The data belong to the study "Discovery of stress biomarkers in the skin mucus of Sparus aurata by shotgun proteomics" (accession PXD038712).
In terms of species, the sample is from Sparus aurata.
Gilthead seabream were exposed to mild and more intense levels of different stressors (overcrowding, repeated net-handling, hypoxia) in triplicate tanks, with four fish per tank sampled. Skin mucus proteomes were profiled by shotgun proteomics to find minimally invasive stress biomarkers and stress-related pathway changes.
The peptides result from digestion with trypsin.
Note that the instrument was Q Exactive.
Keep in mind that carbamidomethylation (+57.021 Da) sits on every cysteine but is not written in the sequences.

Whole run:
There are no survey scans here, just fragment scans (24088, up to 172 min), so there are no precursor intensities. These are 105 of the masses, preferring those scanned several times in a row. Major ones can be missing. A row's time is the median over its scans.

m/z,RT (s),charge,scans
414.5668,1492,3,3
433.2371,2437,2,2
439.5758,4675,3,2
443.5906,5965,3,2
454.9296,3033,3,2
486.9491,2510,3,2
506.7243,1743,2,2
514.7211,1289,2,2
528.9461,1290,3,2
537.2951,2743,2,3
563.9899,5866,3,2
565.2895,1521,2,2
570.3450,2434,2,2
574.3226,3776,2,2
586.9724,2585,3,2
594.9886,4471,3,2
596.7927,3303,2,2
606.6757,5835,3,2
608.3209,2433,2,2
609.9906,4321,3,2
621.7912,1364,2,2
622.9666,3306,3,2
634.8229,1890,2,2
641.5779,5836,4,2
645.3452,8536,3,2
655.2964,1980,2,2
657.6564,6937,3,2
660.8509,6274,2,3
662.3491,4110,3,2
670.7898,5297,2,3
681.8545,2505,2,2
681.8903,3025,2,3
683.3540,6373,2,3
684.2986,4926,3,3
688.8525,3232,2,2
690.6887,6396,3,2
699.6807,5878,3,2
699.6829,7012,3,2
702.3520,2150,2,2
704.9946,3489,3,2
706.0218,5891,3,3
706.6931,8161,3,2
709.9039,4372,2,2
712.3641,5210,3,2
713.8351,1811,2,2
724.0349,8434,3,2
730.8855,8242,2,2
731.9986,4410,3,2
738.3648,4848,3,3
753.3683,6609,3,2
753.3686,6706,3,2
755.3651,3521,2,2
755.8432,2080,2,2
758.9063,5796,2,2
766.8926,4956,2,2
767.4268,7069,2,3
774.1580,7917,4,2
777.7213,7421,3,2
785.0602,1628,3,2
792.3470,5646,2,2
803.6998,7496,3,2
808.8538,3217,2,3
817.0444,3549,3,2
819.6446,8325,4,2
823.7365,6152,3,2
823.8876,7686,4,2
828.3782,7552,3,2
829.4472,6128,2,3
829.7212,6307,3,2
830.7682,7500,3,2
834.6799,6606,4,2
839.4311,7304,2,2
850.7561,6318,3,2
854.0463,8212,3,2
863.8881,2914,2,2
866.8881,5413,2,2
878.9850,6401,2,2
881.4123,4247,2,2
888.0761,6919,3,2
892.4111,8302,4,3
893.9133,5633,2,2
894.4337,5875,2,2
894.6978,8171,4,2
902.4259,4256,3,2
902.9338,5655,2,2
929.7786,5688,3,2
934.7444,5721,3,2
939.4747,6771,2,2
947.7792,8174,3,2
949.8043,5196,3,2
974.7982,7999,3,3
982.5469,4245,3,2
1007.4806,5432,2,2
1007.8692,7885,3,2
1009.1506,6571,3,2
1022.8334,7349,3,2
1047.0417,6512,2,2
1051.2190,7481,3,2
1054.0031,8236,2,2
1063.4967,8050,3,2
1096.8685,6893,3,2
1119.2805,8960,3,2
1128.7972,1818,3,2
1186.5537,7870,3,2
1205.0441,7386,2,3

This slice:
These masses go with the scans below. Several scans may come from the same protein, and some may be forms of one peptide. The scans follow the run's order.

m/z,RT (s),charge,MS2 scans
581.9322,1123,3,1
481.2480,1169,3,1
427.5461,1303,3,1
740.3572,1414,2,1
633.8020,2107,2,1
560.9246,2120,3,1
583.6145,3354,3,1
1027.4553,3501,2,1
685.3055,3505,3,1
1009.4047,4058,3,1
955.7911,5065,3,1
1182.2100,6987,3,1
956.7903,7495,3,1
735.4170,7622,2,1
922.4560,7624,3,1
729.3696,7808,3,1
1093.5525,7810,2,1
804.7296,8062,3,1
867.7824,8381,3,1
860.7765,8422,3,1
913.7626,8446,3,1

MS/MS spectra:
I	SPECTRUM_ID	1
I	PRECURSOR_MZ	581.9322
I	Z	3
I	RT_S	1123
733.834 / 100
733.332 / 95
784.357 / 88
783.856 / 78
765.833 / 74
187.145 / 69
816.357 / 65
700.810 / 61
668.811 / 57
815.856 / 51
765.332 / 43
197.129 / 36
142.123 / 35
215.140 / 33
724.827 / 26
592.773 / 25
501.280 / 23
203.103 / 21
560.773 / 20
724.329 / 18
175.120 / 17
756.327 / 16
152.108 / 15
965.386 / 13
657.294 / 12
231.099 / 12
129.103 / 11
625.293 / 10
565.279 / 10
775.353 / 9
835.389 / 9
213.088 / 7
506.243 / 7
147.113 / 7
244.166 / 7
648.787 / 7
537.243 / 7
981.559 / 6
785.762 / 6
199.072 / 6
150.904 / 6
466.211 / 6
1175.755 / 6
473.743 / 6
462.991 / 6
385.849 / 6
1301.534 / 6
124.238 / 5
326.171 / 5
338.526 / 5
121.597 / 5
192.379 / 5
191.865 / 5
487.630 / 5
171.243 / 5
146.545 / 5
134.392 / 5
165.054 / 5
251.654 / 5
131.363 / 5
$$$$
Interpretation: ITESESSSSRDVSGM(+15.99)R
Estimated probability: 0.99
Source protein: Lamin A (LMNA, A0A671W445)
What each peak is: 175.120 y1, 187.145 a2, 197.129 b2-H2O, 215.140 b2, 326.171 b3-H2O, 466.211 y4, 501.280 y5-CH4SO, 560.773 y11-CH4SO^2+, 565.279 y5, 592.773 y11^2+, 625.293 y12-CH4SO^2+, 648.787 y12-NH3^2+, 657.294 y12^2+, 668.811 y13-CH4SO^2+, 700.810 y13^2+, 733.332 y14-CH4SO^2+, 733.834 y14-CH4SO^2+ M+1, 756.327 y14-H2O^2+, 765.332 y14^2+, 765.833 y14^2+ M+1, 783.856 y15-CH4SO^2+, 784.357 y15-CH4SO^2+ M+1, 815.856 y15^2+, 816.357 y15^2+ M+1

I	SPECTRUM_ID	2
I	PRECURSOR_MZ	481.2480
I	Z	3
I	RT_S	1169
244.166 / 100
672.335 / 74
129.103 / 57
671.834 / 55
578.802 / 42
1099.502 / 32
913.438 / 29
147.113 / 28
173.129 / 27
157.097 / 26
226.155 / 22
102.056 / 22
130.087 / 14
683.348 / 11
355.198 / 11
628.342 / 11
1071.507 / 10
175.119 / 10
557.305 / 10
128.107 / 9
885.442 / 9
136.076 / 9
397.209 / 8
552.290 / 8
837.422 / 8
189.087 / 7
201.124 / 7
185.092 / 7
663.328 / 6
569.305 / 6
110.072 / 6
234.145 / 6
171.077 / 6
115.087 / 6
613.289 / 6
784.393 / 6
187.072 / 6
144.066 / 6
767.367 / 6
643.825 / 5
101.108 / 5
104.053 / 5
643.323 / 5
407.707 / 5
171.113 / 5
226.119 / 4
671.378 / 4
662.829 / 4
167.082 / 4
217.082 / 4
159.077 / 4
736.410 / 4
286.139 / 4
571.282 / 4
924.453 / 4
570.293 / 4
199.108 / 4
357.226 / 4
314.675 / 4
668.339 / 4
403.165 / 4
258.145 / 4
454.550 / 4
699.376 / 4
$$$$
Interpretation: VGEPRVENTSEPK
Estimated probability: 0.90
Source protein: Uncharacterized LOC115578787 (LOC115578787, A0A671VS94)
What each peak is: 101.108 imm(K), 102.056 imm(E), 129.103 a2, 130.087 y1-NH3, 147.113 y1, 157.097 b2, 159.077 GE-CO internal, 171.077 TS-H2O internal, 187.072 GE internal, 189.087 TS internal, 217.082 SE internal, 226.155 y2-H2O, 244.166 y2, 258.145 a3, 286.139 b3, 355.198 y3-H2O, 570.293 y10-NH3^2+, 578.802 y10^2+, 643.323 y11^2+, 643.825 y11^2+ M+1, 662.829 y12-H2O^2+, 663.328 y12-NH3^2+, 671.834 y12^2+, 672.335 y12^2+ M+1

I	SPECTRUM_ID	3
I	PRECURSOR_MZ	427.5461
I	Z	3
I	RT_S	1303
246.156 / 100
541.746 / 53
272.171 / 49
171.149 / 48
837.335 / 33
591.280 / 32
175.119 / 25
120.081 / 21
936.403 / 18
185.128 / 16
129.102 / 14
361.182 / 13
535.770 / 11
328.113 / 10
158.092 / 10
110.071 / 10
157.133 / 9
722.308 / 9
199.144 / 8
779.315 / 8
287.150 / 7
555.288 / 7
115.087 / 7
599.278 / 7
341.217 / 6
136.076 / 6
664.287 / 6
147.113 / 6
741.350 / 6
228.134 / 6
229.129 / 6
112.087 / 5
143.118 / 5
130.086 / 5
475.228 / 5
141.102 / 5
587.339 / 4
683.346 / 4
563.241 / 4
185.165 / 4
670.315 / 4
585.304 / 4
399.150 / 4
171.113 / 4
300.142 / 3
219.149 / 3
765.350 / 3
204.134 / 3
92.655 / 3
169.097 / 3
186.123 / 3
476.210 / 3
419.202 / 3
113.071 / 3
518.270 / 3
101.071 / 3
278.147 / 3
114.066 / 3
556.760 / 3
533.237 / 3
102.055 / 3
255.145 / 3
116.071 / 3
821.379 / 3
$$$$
Interpretation: VVFRDTSDDAR
Estimated probability: 0.99
Source protein: Uncharacterized LOC115578787 (LOC115578787, A0A671VS94)
What each peak is: 112.087 imm(R-NH3), 120.081 imm(F), 158.092 y1-NH3, 171.149 a2, 175.119 y1, 199.144 b2, 229.129 y2-NH3, 246.156 y2, 361.182 y3, 419.202 FRD internal, 476.210 y4, 518.270 VFRD internal, 533.237 y9-NH3^2+, 541.746 y9^2+, 563.241 y5, 591.280 y10^2+, 664.287 y6, 779.315 y7

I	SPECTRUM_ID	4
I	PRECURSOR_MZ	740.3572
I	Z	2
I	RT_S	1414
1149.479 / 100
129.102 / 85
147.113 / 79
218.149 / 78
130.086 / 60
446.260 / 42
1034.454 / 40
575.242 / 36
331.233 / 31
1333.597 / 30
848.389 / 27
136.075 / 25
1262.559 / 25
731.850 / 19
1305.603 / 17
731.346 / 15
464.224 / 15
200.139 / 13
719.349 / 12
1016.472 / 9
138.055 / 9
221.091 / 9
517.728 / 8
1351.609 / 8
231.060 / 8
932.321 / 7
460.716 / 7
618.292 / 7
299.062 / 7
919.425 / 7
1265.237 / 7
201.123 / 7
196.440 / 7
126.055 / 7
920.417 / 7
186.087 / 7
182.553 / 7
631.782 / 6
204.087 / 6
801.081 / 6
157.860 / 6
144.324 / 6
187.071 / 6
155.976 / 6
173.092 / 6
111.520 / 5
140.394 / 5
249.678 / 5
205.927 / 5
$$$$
Interpretation: YGSRGPTEADDLAK
Estimated probability: 0.99
Source protein: Glucose-6-phosphate 1-dehydrogenase (G6PD, A0A671W2T6)
What each peak is: 129.102 y1-H2O, 130.086 y1-NH3, 136.075 imm(Y), 147.113 y1, 187.071 AD internal, 200.139 y2-H2O, 201.123 y2-NH3, 218.149 y2, 221.091 b2, 231.060 DD internal, 331.233 y3, 446.260 y4, 464.224 b4, 517.728 b10^2+, 575.242 b11^2+, 618.292 b6, 631.782 b12^2+, 719.349 b7, 731.346 parent-H2O^2+, 731.850 parent-H2O^2+ M+1, 848.389 b8, 919.425 b9, 1034.454 b10, 1149.479 b11, 1262.559 b12, 1305.603 a13, 1333.597 b13

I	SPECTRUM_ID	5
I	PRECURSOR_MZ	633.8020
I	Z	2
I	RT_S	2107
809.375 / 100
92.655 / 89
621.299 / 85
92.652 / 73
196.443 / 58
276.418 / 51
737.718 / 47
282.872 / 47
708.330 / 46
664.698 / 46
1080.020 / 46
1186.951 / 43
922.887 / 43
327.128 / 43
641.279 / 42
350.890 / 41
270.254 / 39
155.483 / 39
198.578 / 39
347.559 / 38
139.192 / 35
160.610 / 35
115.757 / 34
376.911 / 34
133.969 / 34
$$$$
Interpretation: QTDITSPYEGR
Estimated probability: 0.90
Source protein: Ig-like domain-containing protein (LOC115579705, A0A671WZ22)
What each peak is: 327.128 b3-H2O, 621.299 y5, 708.330 y6, 809.375 y7

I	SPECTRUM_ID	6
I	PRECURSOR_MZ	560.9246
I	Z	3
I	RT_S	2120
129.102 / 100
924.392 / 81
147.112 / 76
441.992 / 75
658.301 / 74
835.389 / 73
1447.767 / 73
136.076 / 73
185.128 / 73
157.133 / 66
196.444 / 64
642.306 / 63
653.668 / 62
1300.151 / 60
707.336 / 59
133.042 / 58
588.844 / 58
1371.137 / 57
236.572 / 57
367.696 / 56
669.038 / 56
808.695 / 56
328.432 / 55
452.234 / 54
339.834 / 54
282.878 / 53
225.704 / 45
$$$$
Interpretation: GKDVEEVGCCLETGK
Estimated probability: 0.90
Source protein: GDP-mannose 4,6 dehydratase (GMDS, A0A671VY07)
What each peak is: 129.102 y1-H2O, 133.042 imm(C(cam)), 147.112 y1, 658.301 b6, 707.336 y6, 924.392 y8

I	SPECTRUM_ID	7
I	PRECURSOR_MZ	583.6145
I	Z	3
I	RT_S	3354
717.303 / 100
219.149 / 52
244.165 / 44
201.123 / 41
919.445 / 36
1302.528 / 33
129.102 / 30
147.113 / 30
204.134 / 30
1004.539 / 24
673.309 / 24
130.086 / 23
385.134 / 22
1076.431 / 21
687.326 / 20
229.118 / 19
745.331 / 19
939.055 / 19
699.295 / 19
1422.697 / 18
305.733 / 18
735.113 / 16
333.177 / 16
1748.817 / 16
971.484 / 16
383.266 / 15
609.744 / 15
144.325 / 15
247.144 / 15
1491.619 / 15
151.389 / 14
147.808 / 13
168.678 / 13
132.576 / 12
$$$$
Interpretation: VFECRVQIPGDDEGK
Estimated probability: 0.99
Source protein: Ig-like domain-containing protein (LOC115579705, A0A671WZ22)
What each peak is: 129.102 y1-H2O, 130.086 y1-NH3, 147.113 y1, 204.134 y2, 219.149 a2, 247.144 b2, 333.177 y3, 385.134 PGDD internal, 687.326 y12^2+, 699.295 y7-H2O, 717.303 y7, 919.445 b7, 1748.817 parent

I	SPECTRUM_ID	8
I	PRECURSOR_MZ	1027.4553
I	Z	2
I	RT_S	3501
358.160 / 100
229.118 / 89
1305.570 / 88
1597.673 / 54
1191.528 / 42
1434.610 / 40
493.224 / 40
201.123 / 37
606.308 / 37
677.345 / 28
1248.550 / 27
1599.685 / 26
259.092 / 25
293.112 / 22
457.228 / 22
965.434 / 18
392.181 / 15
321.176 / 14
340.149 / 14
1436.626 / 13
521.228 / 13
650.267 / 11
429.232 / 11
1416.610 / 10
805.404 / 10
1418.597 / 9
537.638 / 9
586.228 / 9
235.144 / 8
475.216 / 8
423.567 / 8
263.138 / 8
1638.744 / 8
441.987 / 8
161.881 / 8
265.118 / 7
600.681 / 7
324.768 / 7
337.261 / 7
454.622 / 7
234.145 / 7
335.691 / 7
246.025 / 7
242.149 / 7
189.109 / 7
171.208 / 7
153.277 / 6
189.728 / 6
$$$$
Interpretation: VEEVYEGGPECQALGDSSK
Estimated probability: 0.99
Source protein: Fibrinogen alpha chain (fga, A0A671UFZ0)
What each peak is: 201.123 a2, 229.118 b2, 234.145 y2, 235.144 VY-CO internal, 242.149 ALG internal, 259.092 EE internal, 263.138 VY internal, 265.118 YE-CO internal, 293.112 YE internal, 321.176 y3, 340.149 b3-H2O, 358.160 b3, 392.181 EVY internal, 429.232 a4, 457.228 b4, 475.216 y5-H2O, 493.224 y5, 586.228 PECQA internal, 606.308 y6, 677.345 y7, 805.404 y8, 965.434 y9, 1191.528 y11, 1248.550 y12, 1305.570 y13, 1416.610 y14-H2O, 1434.610 y14, 1597.673 y15

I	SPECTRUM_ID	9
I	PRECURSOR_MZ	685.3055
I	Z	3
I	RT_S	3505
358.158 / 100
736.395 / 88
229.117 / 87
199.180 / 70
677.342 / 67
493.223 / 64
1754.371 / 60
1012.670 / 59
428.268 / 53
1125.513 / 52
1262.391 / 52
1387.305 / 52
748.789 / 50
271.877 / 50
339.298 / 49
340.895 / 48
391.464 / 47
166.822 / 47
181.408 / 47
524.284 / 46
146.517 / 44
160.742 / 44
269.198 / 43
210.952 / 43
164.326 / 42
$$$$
The same neutral mass as scan 8, in a different charge state and at about the same time. The peaks in common include scan 8's b2, b3, y5 and y7.
Interpretation: VEEVYEGGPECQALGDSSK
Estimated probability: 0.60
Competing matches: none of these, probability 0.40
Source protein: Fibrinogen alpha chain (fga, A0A671UFZ0), if the peptide is right
What each peak is: 229.117 b2, 358.158 b3, 493.223 y5, 677.342 y7

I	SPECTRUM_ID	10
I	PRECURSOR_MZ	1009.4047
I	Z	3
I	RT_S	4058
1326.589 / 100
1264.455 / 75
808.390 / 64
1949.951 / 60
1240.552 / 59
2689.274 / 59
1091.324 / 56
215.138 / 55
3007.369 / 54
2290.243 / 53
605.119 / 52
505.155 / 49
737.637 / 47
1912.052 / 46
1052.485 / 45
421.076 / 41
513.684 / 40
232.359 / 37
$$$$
Interpretation: TLFHDDDDDDDMGAHSTSGADNEYNLR
Estimated probability: 0.60
Competing matches: none of these, probability 0.40
Source protein: Lamin A (LMNA, A0A671W445), if the peptide is right
What each peak is: 215.138 b2, 808.390 y6, 1264.455 y23^2+, 1326.589 y12

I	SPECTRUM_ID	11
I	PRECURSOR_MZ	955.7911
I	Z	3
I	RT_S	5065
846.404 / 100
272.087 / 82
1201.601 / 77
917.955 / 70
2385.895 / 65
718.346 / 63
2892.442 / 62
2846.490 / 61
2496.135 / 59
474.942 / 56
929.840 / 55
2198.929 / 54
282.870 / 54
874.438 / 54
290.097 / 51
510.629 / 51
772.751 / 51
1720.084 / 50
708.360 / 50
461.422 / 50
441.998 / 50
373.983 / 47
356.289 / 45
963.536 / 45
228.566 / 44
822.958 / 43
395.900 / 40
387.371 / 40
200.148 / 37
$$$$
Interpretation: SSDSSPDELLSPVHNGNGILQSPNTGSR
Estimated probability: 0.60
Competing matches: none of these, probability 0.40
Source protein: Uncharacterized LOC115578787 (LOC115578787, A0A671VS94), if the peptide is right
What each peak is: 272.087 b3-H2O, 290.097 b3, 718.346 y7, 846.404 y8, 874.438 y17^2+, 917.955 y18^2+, 1201.601 y23^2+

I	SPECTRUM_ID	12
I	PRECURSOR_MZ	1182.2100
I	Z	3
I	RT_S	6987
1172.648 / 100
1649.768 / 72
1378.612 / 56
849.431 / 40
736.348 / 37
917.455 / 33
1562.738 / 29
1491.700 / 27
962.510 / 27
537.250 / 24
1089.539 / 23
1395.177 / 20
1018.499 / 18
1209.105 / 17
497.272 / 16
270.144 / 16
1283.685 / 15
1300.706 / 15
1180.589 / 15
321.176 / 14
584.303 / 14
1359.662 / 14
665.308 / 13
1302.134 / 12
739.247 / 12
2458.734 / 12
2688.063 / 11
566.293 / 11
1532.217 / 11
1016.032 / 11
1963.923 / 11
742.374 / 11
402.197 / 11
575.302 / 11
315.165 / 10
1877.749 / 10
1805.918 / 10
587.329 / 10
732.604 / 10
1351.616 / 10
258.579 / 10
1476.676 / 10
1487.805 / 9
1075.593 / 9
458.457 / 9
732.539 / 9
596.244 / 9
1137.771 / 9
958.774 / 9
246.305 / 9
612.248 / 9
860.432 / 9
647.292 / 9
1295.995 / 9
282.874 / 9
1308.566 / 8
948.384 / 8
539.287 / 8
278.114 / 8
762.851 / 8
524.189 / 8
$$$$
Interpretation: GFYNNCADWGSQDNRICSVQPILLAQSESSK
Estimated probability: 0.99
Source protein: Uncharacterized LOC115578787 (LOC115578787, A0A671VS94)
What each peak is: 278.114 YN internal, 315.165 SVQ internal, 321.176 y3, 537.250 y5, 596.244 b5, 647.292 y6-H2O, 665.308 y6, 736.348 y7, 739.247 b6-NH3, 849.431 y8, 962.510 y9, 1075.593 y10, 1172.648 y11, 1180.589 y21^2+, 1209.105 y22^2+, 1283.685 y12-NH3, 1300.706 y12, 1302.134 y23^2+, 1359.662 y24^2+, 1395.177 y25^2+, 1532.217 y27^2+

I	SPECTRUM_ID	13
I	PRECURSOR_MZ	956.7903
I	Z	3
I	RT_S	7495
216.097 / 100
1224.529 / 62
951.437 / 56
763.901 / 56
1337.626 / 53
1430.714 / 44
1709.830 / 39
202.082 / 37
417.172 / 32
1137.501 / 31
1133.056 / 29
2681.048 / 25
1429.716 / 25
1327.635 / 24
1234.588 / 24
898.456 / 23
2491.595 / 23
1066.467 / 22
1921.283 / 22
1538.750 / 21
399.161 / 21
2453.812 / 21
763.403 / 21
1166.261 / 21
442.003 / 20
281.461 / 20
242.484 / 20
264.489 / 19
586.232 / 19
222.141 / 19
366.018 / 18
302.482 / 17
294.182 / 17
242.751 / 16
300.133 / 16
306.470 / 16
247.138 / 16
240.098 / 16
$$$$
Interpretation: SQNSWGTGDLLATSLISAN(+0.98)GEEMAMRK
Estimated probability: 0.90
Source protein: Lamin A (LMNA, A0A671W445)
What each peak is: 202.082 NS internal, 216.097 b2, 399.161 b4-H2O, 417.172 b4, 586.232 b5-NH3, 951.437 y8, 1066.467 y9, 1137.501 y10, 1224.529 y11, 1337.626 y12, 1709.830 y16

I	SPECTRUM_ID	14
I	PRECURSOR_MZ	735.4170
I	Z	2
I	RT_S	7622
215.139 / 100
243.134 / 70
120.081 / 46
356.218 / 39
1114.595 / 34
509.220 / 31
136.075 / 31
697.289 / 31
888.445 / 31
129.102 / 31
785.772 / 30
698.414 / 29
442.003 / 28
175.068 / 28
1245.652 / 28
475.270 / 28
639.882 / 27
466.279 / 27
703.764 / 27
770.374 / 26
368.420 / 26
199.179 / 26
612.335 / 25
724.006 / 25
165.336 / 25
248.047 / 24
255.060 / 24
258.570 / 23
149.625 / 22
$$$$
Interpretation: EILILTYYSLNK
Estimated probability: 0.90
Source protein: Ig-like domain-containing protein (LOC115579705, A0A671WZ22)
What each peak is: 129.102 y1-H2O, 136.075 imm(Y), 215.139 a2, 243.134 b2, 356.218 b3, 770.374 y6-NH3, 888.445 y7, 1114.595 y9

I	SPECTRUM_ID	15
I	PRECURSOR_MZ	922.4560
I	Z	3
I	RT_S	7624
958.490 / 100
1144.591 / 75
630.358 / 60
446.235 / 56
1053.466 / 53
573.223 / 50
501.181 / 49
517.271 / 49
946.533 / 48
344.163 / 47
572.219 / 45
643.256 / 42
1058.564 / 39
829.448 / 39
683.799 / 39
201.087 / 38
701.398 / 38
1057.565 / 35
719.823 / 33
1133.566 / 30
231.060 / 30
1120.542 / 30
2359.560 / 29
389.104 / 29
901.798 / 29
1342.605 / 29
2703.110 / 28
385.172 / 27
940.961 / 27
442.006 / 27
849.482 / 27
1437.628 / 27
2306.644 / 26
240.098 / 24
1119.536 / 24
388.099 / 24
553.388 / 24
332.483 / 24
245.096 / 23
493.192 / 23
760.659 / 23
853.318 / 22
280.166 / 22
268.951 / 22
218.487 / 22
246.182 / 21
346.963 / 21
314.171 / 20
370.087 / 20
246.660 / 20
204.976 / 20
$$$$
Interpretation: MEEINEHVAPSEAALSVEQALAAAER
Estimated probability: 0.90
Source protein: Multifunctional protein CAD (CAD, A0A671UE71)
What each peak is: 385.172 APSE internal, 446.235 y4, 517.271 y5, 630.358 y6, 683.799 b12^2+, 701.398 y7, 829.448 y8, 958.490 y9, 1053.466 b9, 1057.565 y10, 1058.564 y10 M+1, 1144.591 y11, 1437.628 b13

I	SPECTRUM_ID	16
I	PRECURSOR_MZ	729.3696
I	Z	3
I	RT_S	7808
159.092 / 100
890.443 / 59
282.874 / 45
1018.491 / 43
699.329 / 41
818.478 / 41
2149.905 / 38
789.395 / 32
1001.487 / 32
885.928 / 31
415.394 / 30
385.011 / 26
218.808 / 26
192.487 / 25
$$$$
Interpretation: (+42.01)-GDKDQLVWALQTGDLEEVK
Estimated probability: 0.60
Competing matches: none of these, probability 0.40
Source protein: Myotrophin (MTPN, A0A671WRJ5), if the peptide is right
What each peak is: 159.092 imm(W), 699.329 b6, 789.395 y7, 890.443 y8, 1001.487 y9-NH3, 1018.491 y9

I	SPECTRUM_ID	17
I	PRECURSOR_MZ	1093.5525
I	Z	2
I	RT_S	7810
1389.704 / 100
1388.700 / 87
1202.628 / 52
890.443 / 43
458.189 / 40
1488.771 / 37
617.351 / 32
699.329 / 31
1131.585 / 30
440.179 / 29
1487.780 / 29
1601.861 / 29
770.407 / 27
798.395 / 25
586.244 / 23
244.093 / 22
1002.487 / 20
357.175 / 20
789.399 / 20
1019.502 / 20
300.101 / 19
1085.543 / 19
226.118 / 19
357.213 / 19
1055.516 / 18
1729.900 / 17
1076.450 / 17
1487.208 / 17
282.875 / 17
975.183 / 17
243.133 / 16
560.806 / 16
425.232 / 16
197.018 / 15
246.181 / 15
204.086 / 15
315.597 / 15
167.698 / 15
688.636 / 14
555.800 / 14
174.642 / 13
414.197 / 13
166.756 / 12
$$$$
Interpretation: (+42.01)-GDKDQLVWALQTGDLEEVK
Estimated probability: 0.99
Source protein: Myotrophin (MTPN, A0A671WRJ5)
What each peak is: 243.133 LE internal, 244.093 DQ internal, 246.181 y2, 357.175 DQL internal, 357.213 y3-H2O, 440.179 b4-H2O, 458.189 b4, 586.244 b5, 617.351 y5, 699.329 b6, 770.407 a7, 789.399 y7, 798.395 b7, 890.443 y8, 1055.516 b9, 1131.585 y10, 1202.628 y11, 1388.700 y12, 1389.704 y12 M+1, 1487.780 y13, 1488.771 y13 M+1

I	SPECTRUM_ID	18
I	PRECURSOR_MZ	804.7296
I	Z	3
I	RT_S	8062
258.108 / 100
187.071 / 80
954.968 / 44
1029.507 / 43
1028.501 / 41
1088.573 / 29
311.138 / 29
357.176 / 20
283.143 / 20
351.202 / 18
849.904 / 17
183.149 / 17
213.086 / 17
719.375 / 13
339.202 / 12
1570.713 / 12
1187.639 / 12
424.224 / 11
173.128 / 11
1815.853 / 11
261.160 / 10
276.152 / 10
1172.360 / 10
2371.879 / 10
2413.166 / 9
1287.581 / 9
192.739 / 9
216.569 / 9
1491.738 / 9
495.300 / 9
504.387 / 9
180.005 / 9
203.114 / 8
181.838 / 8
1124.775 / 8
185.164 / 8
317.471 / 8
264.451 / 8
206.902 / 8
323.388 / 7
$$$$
Interpretation: DAAVFPIQVEFTREAEEEGFK
Estimated probability: 0.90
Source protein: Hypoxia up-regulated protein 1 (HYOU1, A0A671VD86)
What each peak is: 187.071 b2, 258.108 b3, 339.202 PIQ internal, 351.202 y3, 357.176 b4, 849.904 y14^2+, 954.968 y16^2+, 1028.501 y17^2+

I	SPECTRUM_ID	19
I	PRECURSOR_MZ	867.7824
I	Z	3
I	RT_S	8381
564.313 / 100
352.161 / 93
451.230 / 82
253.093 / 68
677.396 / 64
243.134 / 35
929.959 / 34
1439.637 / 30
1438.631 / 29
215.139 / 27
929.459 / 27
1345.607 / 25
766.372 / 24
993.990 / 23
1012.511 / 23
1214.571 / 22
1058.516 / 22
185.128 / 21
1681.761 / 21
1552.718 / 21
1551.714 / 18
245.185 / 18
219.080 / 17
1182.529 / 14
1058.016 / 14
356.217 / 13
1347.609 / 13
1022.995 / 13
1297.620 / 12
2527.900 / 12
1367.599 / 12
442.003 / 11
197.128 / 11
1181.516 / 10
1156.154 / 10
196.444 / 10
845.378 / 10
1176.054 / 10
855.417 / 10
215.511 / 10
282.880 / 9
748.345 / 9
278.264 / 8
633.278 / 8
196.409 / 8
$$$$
Interpretation: DHVVILPENDERPSQQWAIELL
Estimated probability: 0.90
Source protein: Uncharacterized LOC115578787 (LOC115578787, A0A671VS94)
What each peak is: 185.128 AI internal, 215.139 IE-CO internal, 243.134 IE internal, 245.185 y2, 253.093 b2, 352.161 b3, 356.217 y3-H2O, 451.230 b4, 564.313 b5, 677.396 b6, 929.459 b16^2+, 929.959 b16^2+ M+1, 1058.016 b18^2+, 1058.516 b18^2+ M+1

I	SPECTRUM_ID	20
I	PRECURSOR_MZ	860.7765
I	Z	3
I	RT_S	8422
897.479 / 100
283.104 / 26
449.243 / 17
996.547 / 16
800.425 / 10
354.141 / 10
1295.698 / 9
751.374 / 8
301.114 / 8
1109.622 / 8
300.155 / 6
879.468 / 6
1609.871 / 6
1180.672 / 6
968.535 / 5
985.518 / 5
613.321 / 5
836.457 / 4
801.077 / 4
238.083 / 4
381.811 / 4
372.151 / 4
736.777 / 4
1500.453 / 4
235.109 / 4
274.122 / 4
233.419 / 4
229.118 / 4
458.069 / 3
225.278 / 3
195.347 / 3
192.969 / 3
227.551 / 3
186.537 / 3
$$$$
Interpretation: EGNANGTTLLEALDAIVPPSRPTDK selected as M+1
Estimated probability: 0.90
Source protein: Elongation factor 1-alpha (LOC115578802, A0A671YVJ2)
What each peak is: 229.118 LD internal, 283.104 b3-H2O, 300.155 ALD internal, 301.114 b3, 354.141 b4-H2O, 372.151 b4, 449.243 y8^2+, 800.425 y7, 879.468 y8-H2O, 897.479 y8, 968.535 y18^2+, 996.547 y9, 1109.622 y10, 1180.672 y11, 1295.698 y12

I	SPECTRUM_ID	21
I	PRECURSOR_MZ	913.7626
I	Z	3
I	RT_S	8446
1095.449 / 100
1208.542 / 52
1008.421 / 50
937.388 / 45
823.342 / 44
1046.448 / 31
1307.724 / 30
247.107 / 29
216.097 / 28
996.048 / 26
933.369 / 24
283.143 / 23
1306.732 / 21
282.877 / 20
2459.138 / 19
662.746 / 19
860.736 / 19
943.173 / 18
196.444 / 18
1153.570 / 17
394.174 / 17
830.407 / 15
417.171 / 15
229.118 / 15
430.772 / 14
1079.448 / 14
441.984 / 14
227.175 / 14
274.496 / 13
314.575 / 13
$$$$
Against scan 13, the neutral mass is about 129.08 Da lighter. Recurring here: scan 13's b2 and b4. Shifted by that mass: that scan's y9 to 937.388 (y8 here), y10 to 1008.421 (y9 here), y11 to 1095.449 (y10 here), y12 to 1208.542 (y11 here).
Interpretation: SQNSWGTGDLLATSLISANGEEMAMR
Estimated probability: 0.90
Source protein: Lamin A (LMNA, A0A671W445)
What each peak is: 216.097 b2, 227.175 LL internal, 229.118 DL internal, 417.171 b4, 823.342 y7, 933.369 b9, 937.388 y8, 1008.421 y9, 1046.448 b10, 1095.449 y10, 1208.542 y11

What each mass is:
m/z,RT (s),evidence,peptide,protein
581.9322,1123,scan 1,ITESESSSSRDVSGM(+15.99)R,LMNA
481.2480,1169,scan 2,VGEPRVENTSEPK,Uncharacterized LOC115578787 (A0A671VS94)
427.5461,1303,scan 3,VVFRDTSDDAR,Uncharacterized LOC115578787 (A0A671VS94)
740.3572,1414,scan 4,YGSRGPTEADDLAK,G6PD
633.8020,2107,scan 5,QTDITSPYEGR,Ig-like domain-containing protein (A0A671WZ22)
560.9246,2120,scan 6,GKDVEEVGCCLETGK,GMDS
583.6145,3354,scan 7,VFECRVQIPGDDEGK,Ig-like domain-containing protein (A0A671WZ22)
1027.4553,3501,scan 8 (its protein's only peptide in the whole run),VEEVYEGGPECQALGDSSK,fga (rests on one peptide)
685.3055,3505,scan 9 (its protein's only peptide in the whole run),VEEVYEGGPECQALGDSSK (uncertain),"fga, if the peptide is right (rests on one peptide)"
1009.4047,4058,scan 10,TLFHDDDDDDDMGAHSTSGADNEYNLR (uncertain),"LMNA, if the peptide is right"
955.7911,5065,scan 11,SSDSSPDELLSPVHNGNGILQSPNTGSR (uncertain),"Uncharacterized LOC115578787 (A0A671VS94), if the peptide is right"
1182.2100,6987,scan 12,GFYNNCADWGSQDNRICSVQPILLAQSESSK,Uncharacterized LOC115578787 (A0A671VS94)
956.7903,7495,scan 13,SQNSWGTGDLLATSLISAN(+0.98)GEEMAMRK,LMNA
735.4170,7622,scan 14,EILILTYYSLNK,Ig-like domain-containing protein (A0A671WZ22)
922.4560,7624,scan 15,MEEINEHVAPSEAALSVEQALAAAER,CAD
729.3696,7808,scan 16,(+42.01)-GDKDQLVWALQTGDLEEVK (uncertain),"MTPN, if the peptide is right"
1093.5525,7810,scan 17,(+42.01)-GDKDQLVWALQTGDLEEVK,MTPN
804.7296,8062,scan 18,DAAVFPIQVEFTREAEEEGFK,HYOU1
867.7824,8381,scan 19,DHVVILPENDERPSQQWAIELL,Uncharacterized LOC115578787 (A0A671VS94)
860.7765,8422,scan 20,EGNANGTTLLEALDAIVPPSRPTDK selected as M+1,Elongation factor 1-alpha (A0A671YVJ2)
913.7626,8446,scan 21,SQNSWGTGDLLATSLISANGEEMAMR,LMNA

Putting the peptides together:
- Scans 1, 13 and 21: 3 peptides of Lamin A (LMNA, A0A671W445). These scans cover residues 56-71 and 542-568 of its 651 residues. Scan 10 may belong here too.
- Scans 2, 3, 12 and 19: 4 peptides of Uncharacterized LOC115578787 (LOC115578787, A0A671VS94). These scans cover residues 1903-1913, 1972-1984, 2148-2178 and 2465-2486 of its 2486 residues. Scan 11 may belong here too.
- Scans 5, 7 and 14: 3 peptides of Ig-like domain-containing protein (LOC115579705, A0A671WZ22). These scans cover residues 77-99 and 125-139 of its 425 residues.